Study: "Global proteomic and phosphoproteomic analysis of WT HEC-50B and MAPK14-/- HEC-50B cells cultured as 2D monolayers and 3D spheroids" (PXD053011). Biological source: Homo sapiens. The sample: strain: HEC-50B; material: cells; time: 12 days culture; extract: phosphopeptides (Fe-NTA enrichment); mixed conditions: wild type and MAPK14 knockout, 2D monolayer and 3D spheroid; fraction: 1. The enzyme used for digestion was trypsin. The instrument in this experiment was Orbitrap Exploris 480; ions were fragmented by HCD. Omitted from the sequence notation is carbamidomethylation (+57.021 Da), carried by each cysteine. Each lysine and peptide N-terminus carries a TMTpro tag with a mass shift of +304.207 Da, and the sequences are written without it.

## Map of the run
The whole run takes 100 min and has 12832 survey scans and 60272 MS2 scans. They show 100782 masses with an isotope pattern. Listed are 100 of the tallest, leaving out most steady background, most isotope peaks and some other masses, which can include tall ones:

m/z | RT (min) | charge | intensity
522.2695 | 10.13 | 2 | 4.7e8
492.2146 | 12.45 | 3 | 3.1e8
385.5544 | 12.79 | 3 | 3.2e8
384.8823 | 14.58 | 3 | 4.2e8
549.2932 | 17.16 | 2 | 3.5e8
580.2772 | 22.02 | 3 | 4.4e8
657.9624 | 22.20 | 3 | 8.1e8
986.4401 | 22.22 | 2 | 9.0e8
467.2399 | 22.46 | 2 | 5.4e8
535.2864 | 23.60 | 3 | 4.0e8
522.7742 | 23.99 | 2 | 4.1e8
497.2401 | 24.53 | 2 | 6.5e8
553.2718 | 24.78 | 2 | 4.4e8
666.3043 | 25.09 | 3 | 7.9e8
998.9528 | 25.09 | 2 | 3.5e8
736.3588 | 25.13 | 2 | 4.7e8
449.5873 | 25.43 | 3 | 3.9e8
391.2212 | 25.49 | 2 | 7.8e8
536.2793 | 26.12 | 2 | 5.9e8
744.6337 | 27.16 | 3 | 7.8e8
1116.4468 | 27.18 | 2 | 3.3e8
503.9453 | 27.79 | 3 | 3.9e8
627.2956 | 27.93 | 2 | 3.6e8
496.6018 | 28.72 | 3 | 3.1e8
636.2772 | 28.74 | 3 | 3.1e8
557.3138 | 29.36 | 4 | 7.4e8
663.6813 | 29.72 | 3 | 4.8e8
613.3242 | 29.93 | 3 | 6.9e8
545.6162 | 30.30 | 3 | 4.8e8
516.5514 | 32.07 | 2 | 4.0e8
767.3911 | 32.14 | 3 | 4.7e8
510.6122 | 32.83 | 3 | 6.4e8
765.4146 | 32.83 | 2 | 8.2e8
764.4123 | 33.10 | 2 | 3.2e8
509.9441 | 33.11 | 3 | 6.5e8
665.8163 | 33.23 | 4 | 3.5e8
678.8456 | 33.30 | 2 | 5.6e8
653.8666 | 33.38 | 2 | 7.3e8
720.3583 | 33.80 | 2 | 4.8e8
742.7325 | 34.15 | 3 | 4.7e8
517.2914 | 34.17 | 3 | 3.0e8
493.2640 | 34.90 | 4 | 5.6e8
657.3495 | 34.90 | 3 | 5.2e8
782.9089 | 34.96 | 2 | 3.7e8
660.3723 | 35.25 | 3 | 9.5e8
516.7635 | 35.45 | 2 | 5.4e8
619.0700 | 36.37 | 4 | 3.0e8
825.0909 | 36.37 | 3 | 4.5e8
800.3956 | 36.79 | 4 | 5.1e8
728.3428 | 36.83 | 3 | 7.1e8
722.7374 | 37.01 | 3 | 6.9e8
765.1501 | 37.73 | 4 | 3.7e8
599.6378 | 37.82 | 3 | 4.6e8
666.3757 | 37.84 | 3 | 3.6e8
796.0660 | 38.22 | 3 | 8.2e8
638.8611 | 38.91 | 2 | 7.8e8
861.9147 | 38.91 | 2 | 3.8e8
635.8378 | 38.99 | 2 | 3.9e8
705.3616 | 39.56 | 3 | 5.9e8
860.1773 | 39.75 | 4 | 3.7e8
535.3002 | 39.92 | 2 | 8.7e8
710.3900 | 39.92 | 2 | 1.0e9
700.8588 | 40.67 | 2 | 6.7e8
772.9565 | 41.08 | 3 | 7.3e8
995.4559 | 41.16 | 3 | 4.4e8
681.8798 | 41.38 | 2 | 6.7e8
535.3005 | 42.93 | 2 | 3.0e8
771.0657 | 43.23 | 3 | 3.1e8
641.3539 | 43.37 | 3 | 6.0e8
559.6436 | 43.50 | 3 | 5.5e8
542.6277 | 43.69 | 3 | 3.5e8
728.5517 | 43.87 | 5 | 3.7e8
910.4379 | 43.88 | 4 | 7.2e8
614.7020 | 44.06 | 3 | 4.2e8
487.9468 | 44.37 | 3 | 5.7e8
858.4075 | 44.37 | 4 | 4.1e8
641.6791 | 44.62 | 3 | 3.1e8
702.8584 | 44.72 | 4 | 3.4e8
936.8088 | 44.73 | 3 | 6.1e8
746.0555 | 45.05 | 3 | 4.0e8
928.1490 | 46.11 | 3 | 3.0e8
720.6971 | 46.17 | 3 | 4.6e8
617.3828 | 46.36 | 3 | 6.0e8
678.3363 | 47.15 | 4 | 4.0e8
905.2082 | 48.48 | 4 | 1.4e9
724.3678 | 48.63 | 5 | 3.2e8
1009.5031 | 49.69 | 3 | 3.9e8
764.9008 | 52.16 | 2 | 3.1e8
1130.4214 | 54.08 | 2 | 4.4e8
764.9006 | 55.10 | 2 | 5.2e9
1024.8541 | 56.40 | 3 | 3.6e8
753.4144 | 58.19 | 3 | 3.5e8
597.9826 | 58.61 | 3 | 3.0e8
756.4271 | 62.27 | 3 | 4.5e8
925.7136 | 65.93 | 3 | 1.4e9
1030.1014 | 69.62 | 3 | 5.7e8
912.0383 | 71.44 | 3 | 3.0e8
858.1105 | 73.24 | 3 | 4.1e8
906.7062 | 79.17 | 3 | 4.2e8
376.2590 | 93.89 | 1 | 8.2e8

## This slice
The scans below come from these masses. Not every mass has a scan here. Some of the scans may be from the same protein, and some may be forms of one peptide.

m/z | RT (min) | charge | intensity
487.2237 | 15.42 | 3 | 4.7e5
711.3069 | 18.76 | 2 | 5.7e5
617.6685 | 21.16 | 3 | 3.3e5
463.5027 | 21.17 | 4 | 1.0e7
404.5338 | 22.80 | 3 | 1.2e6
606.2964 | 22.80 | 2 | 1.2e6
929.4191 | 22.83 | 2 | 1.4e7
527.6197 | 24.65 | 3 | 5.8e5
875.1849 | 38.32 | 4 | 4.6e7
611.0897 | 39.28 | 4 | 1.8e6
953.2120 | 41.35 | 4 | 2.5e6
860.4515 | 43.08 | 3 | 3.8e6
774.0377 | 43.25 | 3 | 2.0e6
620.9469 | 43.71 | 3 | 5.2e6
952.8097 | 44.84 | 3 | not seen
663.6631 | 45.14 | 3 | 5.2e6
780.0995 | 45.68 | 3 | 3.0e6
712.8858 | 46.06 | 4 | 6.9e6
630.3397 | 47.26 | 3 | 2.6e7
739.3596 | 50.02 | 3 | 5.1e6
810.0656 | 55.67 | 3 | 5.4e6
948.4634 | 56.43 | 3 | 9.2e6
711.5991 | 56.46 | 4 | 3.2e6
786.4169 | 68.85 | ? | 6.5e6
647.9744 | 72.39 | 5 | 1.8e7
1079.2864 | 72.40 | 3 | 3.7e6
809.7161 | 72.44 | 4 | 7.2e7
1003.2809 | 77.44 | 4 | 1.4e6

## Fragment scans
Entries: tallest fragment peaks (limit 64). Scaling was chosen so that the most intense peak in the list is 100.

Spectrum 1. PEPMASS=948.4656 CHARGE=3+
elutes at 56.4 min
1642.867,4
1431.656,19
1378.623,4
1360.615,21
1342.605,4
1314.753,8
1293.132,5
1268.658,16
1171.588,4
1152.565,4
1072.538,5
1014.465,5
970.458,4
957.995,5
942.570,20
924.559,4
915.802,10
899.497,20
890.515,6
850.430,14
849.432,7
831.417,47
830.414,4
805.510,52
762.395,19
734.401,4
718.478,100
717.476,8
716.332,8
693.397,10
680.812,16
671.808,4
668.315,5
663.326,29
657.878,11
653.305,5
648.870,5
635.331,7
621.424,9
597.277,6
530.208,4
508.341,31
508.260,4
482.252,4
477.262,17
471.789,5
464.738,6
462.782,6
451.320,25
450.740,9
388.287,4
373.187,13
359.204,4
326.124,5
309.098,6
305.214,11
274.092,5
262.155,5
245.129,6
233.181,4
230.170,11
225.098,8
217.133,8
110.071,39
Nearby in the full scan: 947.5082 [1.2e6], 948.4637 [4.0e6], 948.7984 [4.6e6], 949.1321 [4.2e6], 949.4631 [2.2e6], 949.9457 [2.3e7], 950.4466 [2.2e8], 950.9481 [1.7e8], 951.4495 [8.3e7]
Interpreted peaks: 451.320 (y1), 508.341 (y2), 621.424 (y3), 718.478 (y4), 805.510 (y5), 942.570 (y6), 471.789 (y6++), 1314.753 (y9), 657.878 (y9++), 693.397 (y10++), 957.995 (y15++), 477.262 (b2), 663.326 (b4), 762.395 (b5), 924.559 (y6-H2O), 462.782 (y6-H2O++), 648.870 (y9-H2O++), 831.417 (b6-H3PO4), 1360.615 (b11-H3PO4), 1431.656 (b12-H3PO4), 1014.465 (b17-H3PO4++), 635.331 (a4), 734.401 (a5), 915.802 (prec-H3PO4+++), 217.133 (internal PF-CO), 225.098 (internal HS), 245.129 (internal PF), 373.187 (internal PFQ), 530.208 (internal PSTED), 597.277 (internal PFQHS), 110.071 (H immonium), 305.214 (tag ion)
Possible peptides:
* GDGEVS[Phospho]PSTEDAPFQHSPLGK | probable, 95%
Protein: Germinal-center associated nuclear protein (MCM3AP, O60318)

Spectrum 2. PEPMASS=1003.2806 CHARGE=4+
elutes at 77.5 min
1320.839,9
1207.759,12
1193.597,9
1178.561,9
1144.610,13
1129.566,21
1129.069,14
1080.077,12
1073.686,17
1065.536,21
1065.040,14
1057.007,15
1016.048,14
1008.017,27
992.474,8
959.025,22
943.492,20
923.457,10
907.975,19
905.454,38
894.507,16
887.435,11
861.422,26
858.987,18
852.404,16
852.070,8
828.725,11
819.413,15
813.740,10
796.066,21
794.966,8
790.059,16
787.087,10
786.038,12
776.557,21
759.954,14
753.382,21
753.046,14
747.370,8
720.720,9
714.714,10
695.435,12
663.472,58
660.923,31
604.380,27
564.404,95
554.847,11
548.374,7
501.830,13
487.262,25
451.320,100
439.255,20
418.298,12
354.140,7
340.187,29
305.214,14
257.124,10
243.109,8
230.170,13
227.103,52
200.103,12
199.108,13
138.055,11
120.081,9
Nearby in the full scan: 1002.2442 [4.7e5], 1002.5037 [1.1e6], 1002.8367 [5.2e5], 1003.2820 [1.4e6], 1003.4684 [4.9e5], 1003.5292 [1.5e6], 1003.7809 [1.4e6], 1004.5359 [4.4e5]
Interpreted peaks: 451.320 (y1), 564.404 (y2), 663.472 (y3), 776.557 (y4), 501.830 (y6++), 1073.686 (y7), 418.298 (b1), 554.847 (b4++), 1207.759 (b5), 604.380 (b5++), 1320.839 (b6), 660.923 (b6++), 992.474 (b11++), 1057.007 (b12++), 695.435 (b7-H3PO4++), 759.954 (b8-H3PO4++), 907.975 (b10-H3PO4++), 943.492 (b11-H3PO4++), 1008.017 (b12-H3PO4++), 1065.040 (b13-H3PO4++), 1129.069 (b14-H3PO4++), 199.108 (internal PE-CO), 200.103 (internal QA), 227.103 (internal PE), 243.109 (internal NQ), 257.124 (internal QQ), 340.187 (internal PEI), 439.255 (internal PEIV), 305.214 (tag ion), 1065.536 (b13-H3PO4++ 13C), 1129.566 (b14-H3PO4++ 13C)
Possible peptides:
* IKEEVLS[Phospho]ES[Phospho]EAENQQAGAAALAPEIVIK | confident, 99%
Protein: Anaphase-promoting complex subunit 4 (ANAPC4, Q9UJX5)

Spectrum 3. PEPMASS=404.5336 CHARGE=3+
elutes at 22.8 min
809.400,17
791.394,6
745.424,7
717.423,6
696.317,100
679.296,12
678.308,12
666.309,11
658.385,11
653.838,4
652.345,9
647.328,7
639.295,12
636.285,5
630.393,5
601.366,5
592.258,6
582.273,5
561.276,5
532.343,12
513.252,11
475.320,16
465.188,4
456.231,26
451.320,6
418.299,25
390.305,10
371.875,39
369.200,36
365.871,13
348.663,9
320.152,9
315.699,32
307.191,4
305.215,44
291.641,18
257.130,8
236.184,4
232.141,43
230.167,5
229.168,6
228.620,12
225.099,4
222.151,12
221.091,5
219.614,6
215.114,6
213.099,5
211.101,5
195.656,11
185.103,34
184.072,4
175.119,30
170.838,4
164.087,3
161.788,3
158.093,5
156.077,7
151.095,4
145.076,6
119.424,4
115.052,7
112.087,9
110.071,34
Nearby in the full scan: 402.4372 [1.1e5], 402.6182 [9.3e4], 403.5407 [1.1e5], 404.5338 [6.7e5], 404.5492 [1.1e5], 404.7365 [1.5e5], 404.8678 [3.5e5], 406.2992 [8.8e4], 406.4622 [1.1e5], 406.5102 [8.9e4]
Interpreted peaks: 175.119 (y1), 232.141 (y2), 369.200 (y3), 185.103 (y3++), 456.231 (y4), 228.620 (y4++), 513.252 (y5), 257.130 (y5++), 418.299 (b1), 475.320 (b2), 532.343 (b3), 158.093 (y1-NH3), 215.114 (y2-NH3), 219.614 (y4-H2O++), 582.273 (y6-H3PO4), 291.641 (y6-H3PO4++), 639.295 (y7-H3PO4), 320.152 (y7-H3PO4++), 696.317 (y8-H3PO4), 348.663 (y8-H3PO4++), 601.366 (b4-H3PO4), 658.385 (b5-H3PO4), 745.424 (b6-H3PO4), 390.305 (a1), 371.875 (prec-H3PO4+++), 225.099 (internal SH), 110.071 (H immonium), 112.087 (R-NH3 immonium), 305.215 (tag ion)
Possible peptides:
* LGGS[Phospho]GSHGR | confident, 99%
Protein: Isoform 3 of Caldesmon (CALD1, Q05682-3)

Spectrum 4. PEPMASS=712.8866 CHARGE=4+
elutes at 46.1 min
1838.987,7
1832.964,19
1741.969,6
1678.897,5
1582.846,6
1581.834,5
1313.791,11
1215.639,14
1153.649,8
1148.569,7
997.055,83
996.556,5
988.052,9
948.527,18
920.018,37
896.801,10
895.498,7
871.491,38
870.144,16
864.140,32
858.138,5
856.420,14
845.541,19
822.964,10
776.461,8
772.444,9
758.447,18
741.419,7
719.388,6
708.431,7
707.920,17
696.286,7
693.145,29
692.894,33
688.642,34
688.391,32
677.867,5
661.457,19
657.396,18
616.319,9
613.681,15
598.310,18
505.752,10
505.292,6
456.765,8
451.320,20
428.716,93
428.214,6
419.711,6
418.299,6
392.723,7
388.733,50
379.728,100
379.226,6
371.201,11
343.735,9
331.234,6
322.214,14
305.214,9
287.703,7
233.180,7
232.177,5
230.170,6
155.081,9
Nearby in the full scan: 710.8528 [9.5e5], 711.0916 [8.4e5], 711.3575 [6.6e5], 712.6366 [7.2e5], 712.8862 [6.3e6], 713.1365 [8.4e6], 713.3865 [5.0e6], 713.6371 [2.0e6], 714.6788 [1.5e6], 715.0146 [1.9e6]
Interpreted peaks: 451.320 (y1), 661.457 (y3), 331.234 (y3++), 845.541 (y5), 1313.791 (y9), 657.396 (y9++), 707.920 (y10++), 772.444 (y11++), 822.964 (y12++), 1741.969 (y13), 871.491 (y13++), 920.018 (y14++), 613.681 (y14+++), 948.527 (y15++), 997.055 (y16++), 418.299 (b1), 287.703 (b2++), 371.201 (b3++), 856.420 (b4), 428.716 (b4++), 505.752 (b6++), 988.052 (y16-H2O++), 322.214 (b3-H3PO4++), 758.447 (b4-H3PO4), 379.728 (b4-H3PO4++), 419.711 (b4-H2O++), 456.765 (b6-H3PO4++), 505.292 (b7-H3PO4++), 719.388 (b11-H3PO4++), 688.391 (prec-H3PO4++++), 155.081 (internal PG), 305.214 (tag ion), 688.642 (prec-H3PO4++++ 13C)
Possible peptides:
* LRS[Phospho]DPGPPTETPSQRPSPLK | confident, 99%
Protein: FYVE, RhoGEF and PH domain-containing protein 1 (FGD1, P98174)

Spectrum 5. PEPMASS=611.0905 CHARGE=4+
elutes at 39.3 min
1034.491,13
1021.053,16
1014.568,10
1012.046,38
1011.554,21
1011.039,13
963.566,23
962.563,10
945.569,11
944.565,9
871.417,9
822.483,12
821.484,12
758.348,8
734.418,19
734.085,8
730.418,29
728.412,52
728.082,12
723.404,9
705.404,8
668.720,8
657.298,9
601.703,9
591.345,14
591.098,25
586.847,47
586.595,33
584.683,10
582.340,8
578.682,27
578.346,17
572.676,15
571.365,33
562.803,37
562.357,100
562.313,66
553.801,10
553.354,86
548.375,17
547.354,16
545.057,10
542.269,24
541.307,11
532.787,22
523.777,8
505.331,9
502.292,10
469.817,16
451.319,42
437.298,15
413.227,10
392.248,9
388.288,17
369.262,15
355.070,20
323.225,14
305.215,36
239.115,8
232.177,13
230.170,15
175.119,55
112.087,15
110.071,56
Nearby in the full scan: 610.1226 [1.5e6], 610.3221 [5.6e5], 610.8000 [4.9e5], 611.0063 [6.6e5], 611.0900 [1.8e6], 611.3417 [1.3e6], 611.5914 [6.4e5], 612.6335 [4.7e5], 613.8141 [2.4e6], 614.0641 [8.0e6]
Interpreted peaks: 175.119 (y1), 413.227 (y3), 542.269 (y4), 657.298 (y5), 758.348 (y6), 1034.491 (y8), 369.262 (b1++), 586.595 (prec-H3PO4++++), 110.071 (H immonium), 112.087 (R-NH3 immonium), 305.215 (tag ion), 586.847 (prec-H3PO4++++ 13C)
Possible peptides:
* KKGT[Phospho]YLTDETHR | probable, 85%
* KKGTY[Phospho]LTDETHR | unlikely, 10%
Protein: Membrane cofactor protein (CD46, P15529)

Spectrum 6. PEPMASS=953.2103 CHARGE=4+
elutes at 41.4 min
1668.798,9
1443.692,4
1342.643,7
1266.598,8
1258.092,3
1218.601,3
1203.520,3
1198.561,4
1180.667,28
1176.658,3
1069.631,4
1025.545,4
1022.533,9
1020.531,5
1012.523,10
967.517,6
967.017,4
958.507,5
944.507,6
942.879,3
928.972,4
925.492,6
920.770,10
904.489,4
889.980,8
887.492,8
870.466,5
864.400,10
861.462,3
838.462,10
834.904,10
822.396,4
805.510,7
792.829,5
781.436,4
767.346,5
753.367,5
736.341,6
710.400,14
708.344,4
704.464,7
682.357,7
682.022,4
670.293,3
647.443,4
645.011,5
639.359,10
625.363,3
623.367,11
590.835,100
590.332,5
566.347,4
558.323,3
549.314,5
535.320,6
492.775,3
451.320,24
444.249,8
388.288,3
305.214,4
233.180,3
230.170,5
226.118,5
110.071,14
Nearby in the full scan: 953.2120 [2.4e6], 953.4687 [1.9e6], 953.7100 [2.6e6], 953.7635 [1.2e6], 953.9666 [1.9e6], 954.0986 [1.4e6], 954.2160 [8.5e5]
Interpreted peaks: 451.320 (y1), 566.347 (y2), 623.367 (y3), 710.400 (y4), 781.436 (y5), 838.462 (y6), 925.492 (y7), 1012.523 (y8), 1342.643 (y12), 1443.692 (y13), 1668.798 (y15), 834.904 (y15++), 1266.598 (y23++), 887.492 (b5), 444.249 (b5++), 492.775 (b6++), 549.314 (b7++), 1258.092 (y23-NH3++), 870.466 (b5-NH3), 967.517 (b6-NH3), 1180.667 (b8-H3PO4), 590.835 (b8-H3PO4++), 639.359 (b9-H3PO4++), 861.462 (b13-H3PO4++), 889.980 (b14-H3PO4++), 958.507 (b15-H3PO4++), 1022.533 (b16-H3PO4++), 226.118 (internal QP), 670.293 (internal PSYGHQ), 110.071 (H immonium), 305.214 (tag ion)
Possible peptides:
* ERPAEPLT[Phospho]PPPSYGHQPQTGSGESSGASGDK | confident, 98%
Protein: Transforming growth factor beta-1-induced transcript 1 protein (TGFB1I1, O43294)

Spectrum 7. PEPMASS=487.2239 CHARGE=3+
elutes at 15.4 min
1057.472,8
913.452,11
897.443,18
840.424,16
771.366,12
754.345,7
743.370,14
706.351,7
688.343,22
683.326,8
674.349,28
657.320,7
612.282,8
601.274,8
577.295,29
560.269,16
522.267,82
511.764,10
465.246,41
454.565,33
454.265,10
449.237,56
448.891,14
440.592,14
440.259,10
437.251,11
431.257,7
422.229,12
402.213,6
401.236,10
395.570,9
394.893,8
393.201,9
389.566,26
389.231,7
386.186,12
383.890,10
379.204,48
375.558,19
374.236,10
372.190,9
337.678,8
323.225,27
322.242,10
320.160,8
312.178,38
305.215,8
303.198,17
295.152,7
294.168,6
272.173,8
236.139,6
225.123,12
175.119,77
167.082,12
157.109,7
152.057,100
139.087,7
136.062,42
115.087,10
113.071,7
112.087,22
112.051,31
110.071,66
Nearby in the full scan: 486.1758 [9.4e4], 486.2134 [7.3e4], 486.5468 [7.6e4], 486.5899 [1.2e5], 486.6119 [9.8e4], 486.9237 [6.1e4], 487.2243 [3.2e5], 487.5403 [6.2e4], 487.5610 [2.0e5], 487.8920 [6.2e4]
Interpreted peaks: 175.119 (y1), 312.178 (y2), 449.237 (y3), 225.123 (y3++), 577.295 (y4), 674.349 (y5), 337.678 (y5++), 465.246 (b1), 522.267 (b2), 157.109 (y1-H2O), 294.168 (y2-H2O), 295.152 (y2-NH3), 560.269 (y4-NH3), 657.320 (y5-NH3), 743.370 (y6-H3PO4), 372.190 (y6-H3PO4++), 840.424 (y7-H3PO4), 897.443 (y8-H3PO4), 688.343 (b4-H3PO4), 913.452 (b6-H3PO4), 437.251 (a1), 454.565 (prec-H3PO4+++), 110.071 (H immonium), 112.087 (R-NH3 immonium), 305.215 (tag ion)
Possible peptides:
* CGPS[Phospho]PQHHR | confident, 99%
Protein: FYVE, RhoGEF and PH domain-containing protein 1 (FGD1, P98174)

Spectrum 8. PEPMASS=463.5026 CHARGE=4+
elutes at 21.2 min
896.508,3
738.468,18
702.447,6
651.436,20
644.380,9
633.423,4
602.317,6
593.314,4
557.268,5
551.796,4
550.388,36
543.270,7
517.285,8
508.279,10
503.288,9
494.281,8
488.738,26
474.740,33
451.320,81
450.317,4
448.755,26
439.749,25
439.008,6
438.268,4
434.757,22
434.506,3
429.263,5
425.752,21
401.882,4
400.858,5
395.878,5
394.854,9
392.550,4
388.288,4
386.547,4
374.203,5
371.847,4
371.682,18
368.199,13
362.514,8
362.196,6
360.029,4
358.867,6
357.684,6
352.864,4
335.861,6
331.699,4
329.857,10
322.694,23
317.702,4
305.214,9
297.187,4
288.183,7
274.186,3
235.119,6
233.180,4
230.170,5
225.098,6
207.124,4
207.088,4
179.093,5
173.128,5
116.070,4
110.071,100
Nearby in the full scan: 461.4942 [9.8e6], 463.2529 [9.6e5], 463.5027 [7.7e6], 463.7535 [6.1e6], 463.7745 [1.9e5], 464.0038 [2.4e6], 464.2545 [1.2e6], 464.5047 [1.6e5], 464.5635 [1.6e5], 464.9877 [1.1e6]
Interpreted peaks: 451.320 (y1), 550.388 (y2), 651.436 (y3), 738.468 (y4), 438.268 (y5++), 288.183 (b2++), 371.682 (b3++), 488.738 (b5++), 557.268 (b6++), 371.847 (b6+++), 400.858 (b7+++), 633.423 (y3-H2O), 429.263 (y5-H2O++), 644.380 (b3-H3PO4), 322.694 (b3-H3PO4++), 439.749 (b5-H3PO4++), 508.279 (b6-H3PO4++), 551.796 (b7-H3PO4++), 602.317 (b8-H3PO4++), 439.008 (prec-H3PO4++++), 207.088 (internal HS-H2O), 207.124 (internal PH-CO), 225.098 (internal HS), 235.119 (internal PH), 110.071 (H immonium), 305.214 (tag ion)
Possible peptides:
* NRS[Phospho]PHHSTVK | confident, 99%
Protein: Smad nuclear-interacting protein 1 (SNIP1, Q8TAD8)

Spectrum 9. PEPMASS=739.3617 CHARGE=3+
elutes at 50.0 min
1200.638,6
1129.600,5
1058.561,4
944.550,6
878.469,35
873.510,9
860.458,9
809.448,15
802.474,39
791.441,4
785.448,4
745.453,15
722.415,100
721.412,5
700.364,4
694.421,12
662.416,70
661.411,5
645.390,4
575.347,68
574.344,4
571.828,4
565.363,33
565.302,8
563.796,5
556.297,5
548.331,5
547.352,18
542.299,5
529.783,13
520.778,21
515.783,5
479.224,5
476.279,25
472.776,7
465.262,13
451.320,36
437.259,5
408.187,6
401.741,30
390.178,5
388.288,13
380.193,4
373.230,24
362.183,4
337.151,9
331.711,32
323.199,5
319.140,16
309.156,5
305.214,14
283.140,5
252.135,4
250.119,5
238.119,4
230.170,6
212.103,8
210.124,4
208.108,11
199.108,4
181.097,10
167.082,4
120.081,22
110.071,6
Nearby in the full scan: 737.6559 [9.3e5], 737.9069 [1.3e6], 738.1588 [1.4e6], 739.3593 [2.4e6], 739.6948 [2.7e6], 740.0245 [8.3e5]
Interpreted peaks: 451.320 (y1), 565.363 (y2), 662.416 (y3), 331.711 (y3++), 476.279 (b2), 575.347 (b3), 722.415 (b4), 809.448 (b5), 548.331 (y2-NH3), 645.390 (y3-NH3), 323.199 (y3-NH3++), 745.453 (y4-H3PO4), 373.230 (y4-H3PO4++), 802.474 (y5-H3PO4), 401.741 (y5-H3PO4++), 873.510 (y6-H3PO4), 437.259 (y6-H3PO4++), 944.550 (y7-H3PO4), 472.776 (y7-H3PO4++), 571.828 (y9-H3PO4++), 791.441 (b5-H2O), 878.469 (b6-H3PO4), 547.352 (a3), 694.421 (a4), 181.097 (internal PT-H2O), 199.108 (internal PT), 212.103 (internal PN), 120.081 (F immonium), 305.214 (tag ion)
Possible peptides:
* GNVFSS[Phospho]PTAAGT[Phospho]PNK | confident, 98%
Protein: Isoform 3 of Caldesmon (CALD1, Q05682-3) (or a close relative)

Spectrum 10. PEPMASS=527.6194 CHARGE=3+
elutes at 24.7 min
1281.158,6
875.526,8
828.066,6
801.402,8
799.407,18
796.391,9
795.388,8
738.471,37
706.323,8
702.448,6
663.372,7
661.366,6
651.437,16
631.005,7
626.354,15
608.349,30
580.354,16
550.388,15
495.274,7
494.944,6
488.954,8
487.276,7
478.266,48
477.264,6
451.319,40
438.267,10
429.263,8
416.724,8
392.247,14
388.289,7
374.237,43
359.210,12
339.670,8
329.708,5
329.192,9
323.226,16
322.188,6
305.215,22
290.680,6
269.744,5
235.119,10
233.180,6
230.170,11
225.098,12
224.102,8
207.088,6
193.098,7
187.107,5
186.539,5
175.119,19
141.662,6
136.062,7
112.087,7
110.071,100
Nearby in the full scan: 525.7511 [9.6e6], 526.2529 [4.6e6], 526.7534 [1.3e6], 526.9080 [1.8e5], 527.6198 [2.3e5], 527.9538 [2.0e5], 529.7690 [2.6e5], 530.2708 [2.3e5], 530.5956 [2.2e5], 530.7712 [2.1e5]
Against scan 8, the neutral mass is about 270.14 Da lighter. Shared peaks include that scan's y1, y2, y3, y4 and y5++.
Interpreted peaks: 451.319 (y1), 550.388 (y2), 651.437 (y3), 738.471 (y4), 875.526 (y5), 438.267 (y5++), 706.323 (b3), 429.263 (y5-H2O++), 608.349 (b3-H3PO4), 416.724 (b5-H3PO4++), 110.071 (H immonium), 305.215 (tag ion)
Possible peptides:
* S[Phospho]PHHSTVK | confident, 99%
Protein: Smad nuclear-interacting protein 1 (SNIP1, Q8TAD8)

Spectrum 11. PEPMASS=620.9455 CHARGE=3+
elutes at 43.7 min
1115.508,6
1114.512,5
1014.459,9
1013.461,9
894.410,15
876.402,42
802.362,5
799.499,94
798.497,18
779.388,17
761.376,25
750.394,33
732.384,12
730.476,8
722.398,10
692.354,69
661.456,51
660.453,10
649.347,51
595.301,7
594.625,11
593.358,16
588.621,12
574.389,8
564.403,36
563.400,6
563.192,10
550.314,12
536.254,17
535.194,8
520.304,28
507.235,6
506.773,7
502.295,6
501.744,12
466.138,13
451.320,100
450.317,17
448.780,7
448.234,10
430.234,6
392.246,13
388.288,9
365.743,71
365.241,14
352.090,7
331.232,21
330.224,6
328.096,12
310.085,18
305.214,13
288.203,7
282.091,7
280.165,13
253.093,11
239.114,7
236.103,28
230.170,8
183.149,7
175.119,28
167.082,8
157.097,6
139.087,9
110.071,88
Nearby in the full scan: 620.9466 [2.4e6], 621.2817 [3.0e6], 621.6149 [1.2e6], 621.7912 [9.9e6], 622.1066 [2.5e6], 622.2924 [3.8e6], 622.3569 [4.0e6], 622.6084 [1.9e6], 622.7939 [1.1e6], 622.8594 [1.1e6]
Interpreted peaks: no assignments
Possible peptides: none found

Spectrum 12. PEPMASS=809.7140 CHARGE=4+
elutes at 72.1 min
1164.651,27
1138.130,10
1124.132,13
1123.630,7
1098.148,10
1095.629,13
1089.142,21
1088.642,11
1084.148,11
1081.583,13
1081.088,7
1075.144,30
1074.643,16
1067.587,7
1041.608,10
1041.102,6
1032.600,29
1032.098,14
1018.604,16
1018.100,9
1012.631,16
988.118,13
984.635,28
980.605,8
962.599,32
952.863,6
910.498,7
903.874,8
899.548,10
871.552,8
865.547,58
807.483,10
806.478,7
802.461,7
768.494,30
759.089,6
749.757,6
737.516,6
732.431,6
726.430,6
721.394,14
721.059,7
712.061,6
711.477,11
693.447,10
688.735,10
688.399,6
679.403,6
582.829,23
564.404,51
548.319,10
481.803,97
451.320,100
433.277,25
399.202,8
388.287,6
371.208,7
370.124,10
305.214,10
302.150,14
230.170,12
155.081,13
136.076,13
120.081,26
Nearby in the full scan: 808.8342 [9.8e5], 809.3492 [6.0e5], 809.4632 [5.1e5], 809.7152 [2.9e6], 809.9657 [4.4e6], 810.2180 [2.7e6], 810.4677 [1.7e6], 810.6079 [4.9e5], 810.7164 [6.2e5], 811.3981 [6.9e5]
Interpreted peaks: 451.320 (y1), 564.404 (y2), 711.477 (y3), 768.494 (y4), 865.547 (y5), 433.277 (y5++), 962.599 (y6), 481.803 (y6++), 737.516 (b1), 980.605 (b3), 1095.629 (b4), 548.319 (b4++), 1081.088 (b14++), 721.059 (b14+++), 1164.651 (b5-H3PO4), 582.829 (b5-H3PO4++), 1032.098 (b14-H3PO4++), 1088.642 (b15-H3PO4++), 155.081 (internal GP), 302.150 (internal PGF), 399.202 (internal PPGF), 120.081 (F immonium), 305.214 (tag ion), 721.394 (b14+++ 13C), 1032.600 (b14-H3PO4++ 13C), 1081.583 (b14++ 13C), 1089.142 (b15-H3PO4++ 13C)
Possible peptides:
* KQDDS[Phospho]PPRPIIGPALPPGFIK | confident, 99%
Protein: GPALPP motifs-containing protein 1 (GPALPP1, Q8IXQ4)

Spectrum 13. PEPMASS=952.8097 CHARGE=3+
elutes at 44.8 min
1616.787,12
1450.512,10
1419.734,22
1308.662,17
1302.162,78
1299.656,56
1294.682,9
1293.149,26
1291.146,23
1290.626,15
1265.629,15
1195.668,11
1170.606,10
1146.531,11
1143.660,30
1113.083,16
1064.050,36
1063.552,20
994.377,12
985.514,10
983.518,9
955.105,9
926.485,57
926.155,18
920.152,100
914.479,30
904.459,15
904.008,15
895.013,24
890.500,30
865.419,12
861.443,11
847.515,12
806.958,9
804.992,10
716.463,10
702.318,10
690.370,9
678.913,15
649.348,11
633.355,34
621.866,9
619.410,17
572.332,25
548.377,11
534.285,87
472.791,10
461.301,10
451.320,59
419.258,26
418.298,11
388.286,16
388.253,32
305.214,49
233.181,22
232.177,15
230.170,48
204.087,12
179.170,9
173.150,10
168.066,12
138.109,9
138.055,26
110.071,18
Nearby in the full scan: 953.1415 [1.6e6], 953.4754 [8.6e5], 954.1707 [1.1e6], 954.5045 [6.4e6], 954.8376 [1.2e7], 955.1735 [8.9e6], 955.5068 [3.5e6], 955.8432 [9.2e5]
Interpreted peaks: 451.320 (y1), 890.500 (y6), 1143.660 (y8), 572.332 (y8++), 621.866 (y9++), 806.958 (y12++), 419.258 (b1), 534.285 (b2), 633.355 (b3), 690.370 (b4), 861.443 (b7), 1146.531 (b20++), 1063.552 (y19-H3PO4++), 1113.083 (y20-H3PO4++), 1170.606 (y21-H3PO4++), 920.152 (prec-H3PO4+++), 305.214 (tag ion), 1064.050 (y19-H3PO4++ 13C)
Possible peptides:
* NDVGGGGS[Phospho]ESQELVPRPGGNNK | possible, 60%
* NDVGGGGSES[Phospho]QELVPRPGGNNK | unlikely, 35%
Protein: Smad nuclear-interacting protein 1 (SNIP1, Q8TAD8)

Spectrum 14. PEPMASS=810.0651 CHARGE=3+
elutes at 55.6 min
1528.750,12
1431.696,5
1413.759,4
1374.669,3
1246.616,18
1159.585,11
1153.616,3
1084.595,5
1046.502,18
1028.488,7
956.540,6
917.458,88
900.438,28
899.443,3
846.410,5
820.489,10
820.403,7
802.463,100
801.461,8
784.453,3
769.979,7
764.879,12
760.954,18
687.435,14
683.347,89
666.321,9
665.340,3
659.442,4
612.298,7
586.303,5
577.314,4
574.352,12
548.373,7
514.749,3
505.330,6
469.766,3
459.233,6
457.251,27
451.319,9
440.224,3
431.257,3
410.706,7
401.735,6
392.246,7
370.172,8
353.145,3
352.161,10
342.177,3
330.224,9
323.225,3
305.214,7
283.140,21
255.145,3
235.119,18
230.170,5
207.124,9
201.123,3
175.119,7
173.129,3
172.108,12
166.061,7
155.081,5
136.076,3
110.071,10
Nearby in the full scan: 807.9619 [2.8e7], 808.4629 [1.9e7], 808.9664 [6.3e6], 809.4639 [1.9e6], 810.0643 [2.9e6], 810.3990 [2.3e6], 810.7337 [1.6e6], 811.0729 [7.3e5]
Interpreted peaks: 175.119 (y1), 457.251 (y4), 683.347 (y6), 342.177 (y6++), 820.403 (y7), 410.706 (y7++), 917.458 (y8), 459.233 (y8++), 1046.502 (y9), 1159.585 (y10), 1246.616 (y11), 1374.669 (y12), 1431.696 (y13), 1528.750 (y14), 764.879 (y14++), 392.246 (b1), 505.330 (b2), 900.438 (b5), 440.224 (y4-NH3), 665.340 (y6-H2O), 666.321 (y6-NH3), 899.443 (y8-H2O), 1028.488 (y9-H2O), 514.749 (y9-H2O++), 574.352 (b3-H3PO4), 687.435 (b4-H3PO4), 802.463 (b5-H3PO4), 956.540 (b7-H3PO4), 1084.595 (b8-H3PO4), 1413.759 (b11-H3PO4), 155.081 (internal PG), 173.129 (internal SL-CO), 201.123 (internal SL), 207.124 (internal PH-CO), 235.119 (internal PH), 283.140 (internal PGQ), 370.172 (internal PGQS), 612.298 (internal PGQSLE), 110.071 (H immonium), 305.214 (tag ion)
Possible peptides:
* SLS[Phospho]LDPGQSLEPHPEGPQR | confident, 99%
Protein: FYVE, RhoGEF and PH domain-containing protein 1 (FGD1, P98174)

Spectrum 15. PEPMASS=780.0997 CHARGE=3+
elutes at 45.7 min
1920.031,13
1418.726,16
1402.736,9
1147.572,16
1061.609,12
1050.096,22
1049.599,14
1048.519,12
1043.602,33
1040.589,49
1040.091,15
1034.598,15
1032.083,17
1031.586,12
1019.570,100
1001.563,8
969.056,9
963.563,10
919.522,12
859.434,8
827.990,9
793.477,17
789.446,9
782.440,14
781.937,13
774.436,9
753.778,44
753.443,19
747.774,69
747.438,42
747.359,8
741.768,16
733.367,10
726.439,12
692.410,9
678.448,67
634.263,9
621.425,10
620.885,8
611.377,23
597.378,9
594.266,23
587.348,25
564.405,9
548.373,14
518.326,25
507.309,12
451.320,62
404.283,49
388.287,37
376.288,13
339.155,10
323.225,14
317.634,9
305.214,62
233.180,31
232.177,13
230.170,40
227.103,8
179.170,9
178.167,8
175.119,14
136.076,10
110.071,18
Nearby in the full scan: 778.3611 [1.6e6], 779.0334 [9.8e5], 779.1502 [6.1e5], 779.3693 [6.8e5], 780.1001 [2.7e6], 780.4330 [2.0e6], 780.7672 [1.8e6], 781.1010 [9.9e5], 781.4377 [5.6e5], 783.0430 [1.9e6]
Interpreted peaks: 451.320 (y1), 564.405 (y2), 621.425 (y3), 678.448 (y4), 793.477 (y5), 1019.570 (y7), 726.439 (y8++), 404.283 (b1), 518.326 (b2), 859.434 (b10++), 1001.563 (y7-H2O), 587.348 (b3-H3PO4), 789.446 (b5-H3PO4), 611.377 (b6-H3PO4++), 781.937 (b9-H3PO4++), 376.288 (a1), 747.438 (prec-H3PO4+++), 774.436 (internal KPED), 305.214 (tag ion), 747.774 (prec-H3PO4+++ 13C), 782.440 (b9-H3PO4++ 13C)
Possible peptides:
* VNS[Phospho]TTKPEDGGLK | probable, 85%
* VNSTT[Phospho]KPEDGGLK | unlikely, 10%
* VNST[Phospho]TKPEDGGLK | unlikely, 5%
Protein: DDB1- and CUL4-associated factor 1 (DCAF1, Q9Y4B6)

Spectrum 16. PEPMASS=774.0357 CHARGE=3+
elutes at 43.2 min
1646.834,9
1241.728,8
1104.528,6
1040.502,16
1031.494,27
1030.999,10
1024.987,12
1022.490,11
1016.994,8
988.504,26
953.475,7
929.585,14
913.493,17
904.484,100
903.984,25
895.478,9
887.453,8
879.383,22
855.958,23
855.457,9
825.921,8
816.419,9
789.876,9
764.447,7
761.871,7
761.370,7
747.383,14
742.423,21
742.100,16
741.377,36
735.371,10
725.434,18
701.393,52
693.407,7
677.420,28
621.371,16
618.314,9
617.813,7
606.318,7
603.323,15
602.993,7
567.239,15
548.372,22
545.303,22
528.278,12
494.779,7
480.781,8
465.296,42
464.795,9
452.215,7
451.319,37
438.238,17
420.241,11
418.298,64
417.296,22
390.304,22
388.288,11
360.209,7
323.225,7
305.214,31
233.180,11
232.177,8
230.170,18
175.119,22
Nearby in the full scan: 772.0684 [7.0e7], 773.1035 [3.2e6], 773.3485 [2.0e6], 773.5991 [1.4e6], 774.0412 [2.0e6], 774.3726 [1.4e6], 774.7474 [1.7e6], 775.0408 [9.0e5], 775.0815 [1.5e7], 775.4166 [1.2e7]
Interpreted peaks: 175.119 (y1), 545.303 (y5), 701.393 (y7), 816.419 (y8), 887.453 (y9), 988.504 (y10), 360.209 (b4++), 528.278 (y5-NH3), 438.238 (b6-H3PO4++), 494.779 (b7-H3PO4++), 617.813 (b9-H3PO4++), 761.370 (b12-H3PO4++), 789.876 (b13-H3PO4++), 741.377 (prec-H3PO4+++), 305.214 (tag ion), 618.314 (b9-H3PO4++ 13C), 761.871 (b12-H3PO4++ 13C)
Possible peptides:
* GSNRSS[Phospho]LMDTADGVPVSSR | possible, 60%
* GSNRS[Phospho]SLMDTADGVPVSSR | possible, 40%
Protein: Disco-interacting protein 2 homolog B (DIP2B, Q9P265)

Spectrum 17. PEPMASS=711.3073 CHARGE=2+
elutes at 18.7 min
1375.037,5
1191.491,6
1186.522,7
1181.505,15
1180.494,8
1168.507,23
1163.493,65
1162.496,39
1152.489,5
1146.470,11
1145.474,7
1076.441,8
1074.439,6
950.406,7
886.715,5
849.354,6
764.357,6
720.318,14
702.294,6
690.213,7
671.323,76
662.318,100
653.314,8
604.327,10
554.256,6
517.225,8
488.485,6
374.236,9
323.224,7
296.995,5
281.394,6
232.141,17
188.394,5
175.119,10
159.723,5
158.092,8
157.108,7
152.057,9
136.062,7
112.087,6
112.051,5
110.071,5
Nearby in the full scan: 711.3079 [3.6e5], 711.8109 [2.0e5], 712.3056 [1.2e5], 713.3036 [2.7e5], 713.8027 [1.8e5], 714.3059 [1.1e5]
Interpreted peaks: 175.119 (y1), 232.141 (y2), 720.318 (y6), 849.354 (y7), 950.406 (y8), 702.294 (b3), 157.108 (y1-H2O), 158.092 (y1-NH3), 604.327 (b3-H3PO4), 764.357 (b4-H3PO4), 662.318 (prec-H3PO4++), 112.087 (R-NH3 immonium)
Possible peptides:
* S[Phospho]TECAQEGR | confident, 98%
Protein: Germinal-center associated nuclear protein (MCM3AP, O60318)

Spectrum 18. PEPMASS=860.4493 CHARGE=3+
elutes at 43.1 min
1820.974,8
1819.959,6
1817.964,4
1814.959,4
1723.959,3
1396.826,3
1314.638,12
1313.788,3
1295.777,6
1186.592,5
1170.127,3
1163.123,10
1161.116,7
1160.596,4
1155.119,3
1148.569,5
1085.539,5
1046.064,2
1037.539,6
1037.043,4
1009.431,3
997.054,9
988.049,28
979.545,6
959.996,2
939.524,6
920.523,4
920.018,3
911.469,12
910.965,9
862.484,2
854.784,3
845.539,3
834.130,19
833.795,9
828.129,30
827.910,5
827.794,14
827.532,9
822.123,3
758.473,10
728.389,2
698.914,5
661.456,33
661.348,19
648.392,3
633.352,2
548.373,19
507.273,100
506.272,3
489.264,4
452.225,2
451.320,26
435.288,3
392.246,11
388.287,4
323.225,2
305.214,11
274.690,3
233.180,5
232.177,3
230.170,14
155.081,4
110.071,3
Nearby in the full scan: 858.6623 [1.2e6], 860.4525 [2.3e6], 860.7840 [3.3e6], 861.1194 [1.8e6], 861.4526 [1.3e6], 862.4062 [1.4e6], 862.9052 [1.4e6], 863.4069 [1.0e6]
Interpreted peaks: 451.320 (y1), 661.456 (y3), 911.469 (y13++), 959.996 (y14++), 1037.043 (y16++), 392.246 (b1), 507.273 (b2), 661.348 (b4), 1085.539 (b8), 1186.592 (b9), 827.910 (b13++), 827.532 (y5-H3PO4), 1295.777 (y9-H3PO4), 648.392 (y9-H3PO4++), 1396.826 (y10-H3PO4), 698.914 (y10-H3PO4++), 1723.959 (y13-H3PO4), 862.484 (y13-H3PO4++), 939.524 (y15-H3PO4++), 988.049 (y16-H3PO4++), 489.264 (b2-H2O), 910.965 (b15-H3PO4++), 633.352 (a4), 827.794 (prec-H3PO4+++), 854.784 (prec-NH3+++), 155.081 (internal PG), 305.214 (tag ion), 828.129 (prec-H3PO4+++ 13C), 1037.539 (y16++ 13C)
Possible peptides:
* SDPGPPTETPSQRPS[Phospho]PLK | possible, 60%
* SDPGPPTETPS[Phospho]QRPSPLK | unlikely, 35%
Protein: FYVE, RhoGEF and PH domain-containing protein 1 (FGD1, P98174)

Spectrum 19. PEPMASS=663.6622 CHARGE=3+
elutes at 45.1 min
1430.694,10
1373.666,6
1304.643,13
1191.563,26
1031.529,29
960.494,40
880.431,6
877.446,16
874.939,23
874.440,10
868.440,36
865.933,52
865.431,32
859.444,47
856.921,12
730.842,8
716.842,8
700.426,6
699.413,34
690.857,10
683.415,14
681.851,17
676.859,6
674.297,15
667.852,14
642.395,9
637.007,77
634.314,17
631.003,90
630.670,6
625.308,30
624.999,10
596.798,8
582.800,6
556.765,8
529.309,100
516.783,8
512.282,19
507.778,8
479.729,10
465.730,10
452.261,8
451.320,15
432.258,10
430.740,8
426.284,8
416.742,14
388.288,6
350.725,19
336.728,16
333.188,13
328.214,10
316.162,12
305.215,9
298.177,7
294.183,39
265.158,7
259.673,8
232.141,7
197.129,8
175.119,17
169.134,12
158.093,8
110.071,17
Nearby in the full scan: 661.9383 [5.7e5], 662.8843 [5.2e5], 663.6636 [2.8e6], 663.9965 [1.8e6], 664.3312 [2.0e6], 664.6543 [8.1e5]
Interpreted peaks: 175.119 (y1), 232.141 (y2), 333.188 (y3), 432.258 (y4), 529.309 (y5), 265.158 (y5++), 642.395 (y6), 699.413 (y7), 859.444 (y8), 960.494 (y9), 1031.529 (y10), 1191.563 (y11), 1304.643 (y12), 259.673 (b2++), 479.729 (b5++), 674.297 (b9++), 730.842 (b10++), 158.093 (y1-NH3), 316.162 (y3-NH3), 512.282 (y5-NH3), 1373.666 (y13-H3PO4), 1430.694 (y14-H3PO4), 294.183 (b3-H3PO4++), 350.725 (b4-H3PO4++), 430.740 (b5-H3PO4++), 516.783 (b7-H3PO4++), 556.765 (b7-H2O++), 596.798 (b8-H3PO4++), 625.308 (b9-H3PO4++), 681.851 (b10-H3PO4++), 631.003 (prec-H3PO4+++), 169.134 (internal PV-CO), 197.129 (internal PV), 298.177 (internal PVT), 305.215 (tag ion)
Possible peptides:
* RGS[Phospho]LCATCGLPVTGR | confident, 99%
Protein: Transforming growth factor beta-1-induced transcript 1 protein (TGFB1I1, O43294)

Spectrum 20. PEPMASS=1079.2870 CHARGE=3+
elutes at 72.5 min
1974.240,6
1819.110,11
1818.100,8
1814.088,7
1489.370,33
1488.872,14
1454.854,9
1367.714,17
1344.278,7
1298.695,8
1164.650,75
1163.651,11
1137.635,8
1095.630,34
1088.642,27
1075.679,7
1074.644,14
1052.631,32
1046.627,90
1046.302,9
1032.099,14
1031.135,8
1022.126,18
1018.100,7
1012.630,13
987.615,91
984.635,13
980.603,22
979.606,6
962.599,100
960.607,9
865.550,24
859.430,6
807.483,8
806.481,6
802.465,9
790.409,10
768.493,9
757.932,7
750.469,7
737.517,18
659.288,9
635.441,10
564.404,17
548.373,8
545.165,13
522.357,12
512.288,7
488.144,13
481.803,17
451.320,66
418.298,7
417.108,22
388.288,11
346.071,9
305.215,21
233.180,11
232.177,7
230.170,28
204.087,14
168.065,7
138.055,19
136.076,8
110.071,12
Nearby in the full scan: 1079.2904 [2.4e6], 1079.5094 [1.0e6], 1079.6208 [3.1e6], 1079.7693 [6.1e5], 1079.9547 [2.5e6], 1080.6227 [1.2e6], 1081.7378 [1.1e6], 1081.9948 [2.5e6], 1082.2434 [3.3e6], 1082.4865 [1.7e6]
Same neutral mass as scan 12, in a different charge state and at about the same time. Recurring here: that scan's b3, b4, y1, y2, y4, y5, y6 and y6++.
Interpreted peaks: 451.320 (y1), 564.404 (y2), 768.493 (y4), 865.550 (y5), 962.599 (y6), 481.803 (y6++), 1075.679 (y7), 1974.240 (y16), 987.615 (y16++), 737.517 (b1), 980.603 (b3), 1095.630 (b4), 1137.635 (b15++), 1022.126 (y17-H3PO4++), 1164.650 (b5-H3PO4), 757.932 (b8-H3PO4++), 1032.099 (b14-H3PO4++), 1088.642 (b15-H3PO4++), 1344.278 (b20-H3PO4++), 1046.627 (prec-H3PO4+++), 512.288 (internal PPGFI), 305.215 (tag ion)
Possible peptides:
* KQDDS[Phospho]PPRPIIGPALPPGFIK | confident, 99%
Protein: GPALPP motifs-containing protein 1 (GPALPP1, Q8IXQ4)

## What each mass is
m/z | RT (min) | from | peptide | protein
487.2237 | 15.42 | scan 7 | CGPS[Phospho]PQHHR | FGD1
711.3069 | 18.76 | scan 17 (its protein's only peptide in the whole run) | S[Phospho]TECAQEGR | MCM3AP (rests on one peptide)
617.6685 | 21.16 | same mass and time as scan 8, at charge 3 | NRS[Phospho]PHHSTVK | SNIP1
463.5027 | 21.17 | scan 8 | NRS[Phospho]PHHSTVK | SNIP1
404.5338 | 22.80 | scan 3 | LGGS[Phospho]GSHGR | CALD1
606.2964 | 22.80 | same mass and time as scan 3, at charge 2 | LGGS[Phospho]GSHGR | CALD1
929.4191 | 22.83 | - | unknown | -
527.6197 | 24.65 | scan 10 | S[Phospho]PHHSTVK | SNIP1
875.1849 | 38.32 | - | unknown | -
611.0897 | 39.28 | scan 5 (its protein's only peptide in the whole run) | KKGT[Phospho]YLTDETHR (site uncertain) | CD46 (rests on one peptide)
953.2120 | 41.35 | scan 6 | ERPAEPLT[Phospho]PPPSYGHQPQTGSGESSGASGDK | TGFB1I1
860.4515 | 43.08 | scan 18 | SDPGPPTETPSQRPS[Phospho]PLK (site uncertain) | FGD1
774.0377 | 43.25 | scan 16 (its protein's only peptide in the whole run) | GSNRSS[Phospho]LMDTADGVPVSSR (site uncertain) | DIP2B (rests on one peptide)
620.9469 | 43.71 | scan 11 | unknown | -
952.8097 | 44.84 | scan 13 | NDVGGGGS[Phospho]ESQELVPRPGGNNK (site uncertain) | SNIP1
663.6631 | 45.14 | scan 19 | RGS[Phospho]LCATCGLPVTGR | TGFB1I1
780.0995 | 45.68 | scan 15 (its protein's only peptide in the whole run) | VNS[Phospho]TTKPEDGGLK (site uncertain) | DCAF1 (rests on one peptide)
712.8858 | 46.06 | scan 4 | LRS[Phospho]DPGPPTETPSQRPSPLK | FGD1
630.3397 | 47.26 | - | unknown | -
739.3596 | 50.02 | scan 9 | GNVFSS[Phospho]PTAAGT[Phospho]PNK | CALD1 (or a close relative)
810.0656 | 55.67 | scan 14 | SLS[Phospho]LDPGQSLEPHPEGPQR | FGD1
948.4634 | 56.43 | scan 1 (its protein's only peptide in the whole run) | GDGEVS[Phospho]PSTEDAPFQHSPLGK | MCM3AP (rests on one peptide)
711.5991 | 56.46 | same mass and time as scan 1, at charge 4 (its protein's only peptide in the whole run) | GDGEVS[Phospho]PSTEDAPFQHSPLGK | MCM3AP (rests on one peptide)
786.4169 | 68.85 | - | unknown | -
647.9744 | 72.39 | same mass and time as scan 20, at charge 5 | KQDDS[Phospho]PPRPIIGPALPPGFIK | GPALPP1
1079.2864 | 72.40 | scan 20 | KQDDS[Phospho]PPRPIIGPALPPGFIK | GPALPP1
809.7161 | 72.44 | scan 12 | KQDDS[Phospho]PPRPIIGPALPPGFIK | GPALPP1
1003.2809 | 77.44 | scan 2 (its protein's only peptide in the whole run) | IKEEVLS[Phospho]ES[Phospho]EAENQQAGAAALAPEIVIK | ANAPC4 (rests on one peptide)

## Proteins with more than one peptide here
- Scans 1 and 17: 2 peptides of Germinal-center associated nuclear protein (MCM3AP, O60318). These scans cover residues 522-542 and 1836-1844 of its 1980 residues.
- Scans 3 and 9: 2 peptides of Isoform 3 of Caldesmon (CALD1, Q05682-3). These scans cover residues 2-10 and 484-498 of its 558 residues. 1 of the peptides could also come from a close relative.
- Scans 4, 7, 14 and 18: 4 peptides of FYVE, RhoGEF and PH domain-containing protein 1 (FGD1, P98174). These scans cover residues 79-87 and 114-152 of its 961 residues.
- Scans 6 and 19: 2 peptides of Transforming growth factor beta-1-induced transcript 1 protein (TGFB1I1, O43294). These scans cover residues 26-56 and 401-415 of its 461 residues.
- Scans 8, 10 and 13: 3 peptides of Smad nuclear-interacting protein 1 (SNIP1, Q8TAD8). These scans cover residues 97-106 and 193-214 of its 396 residues.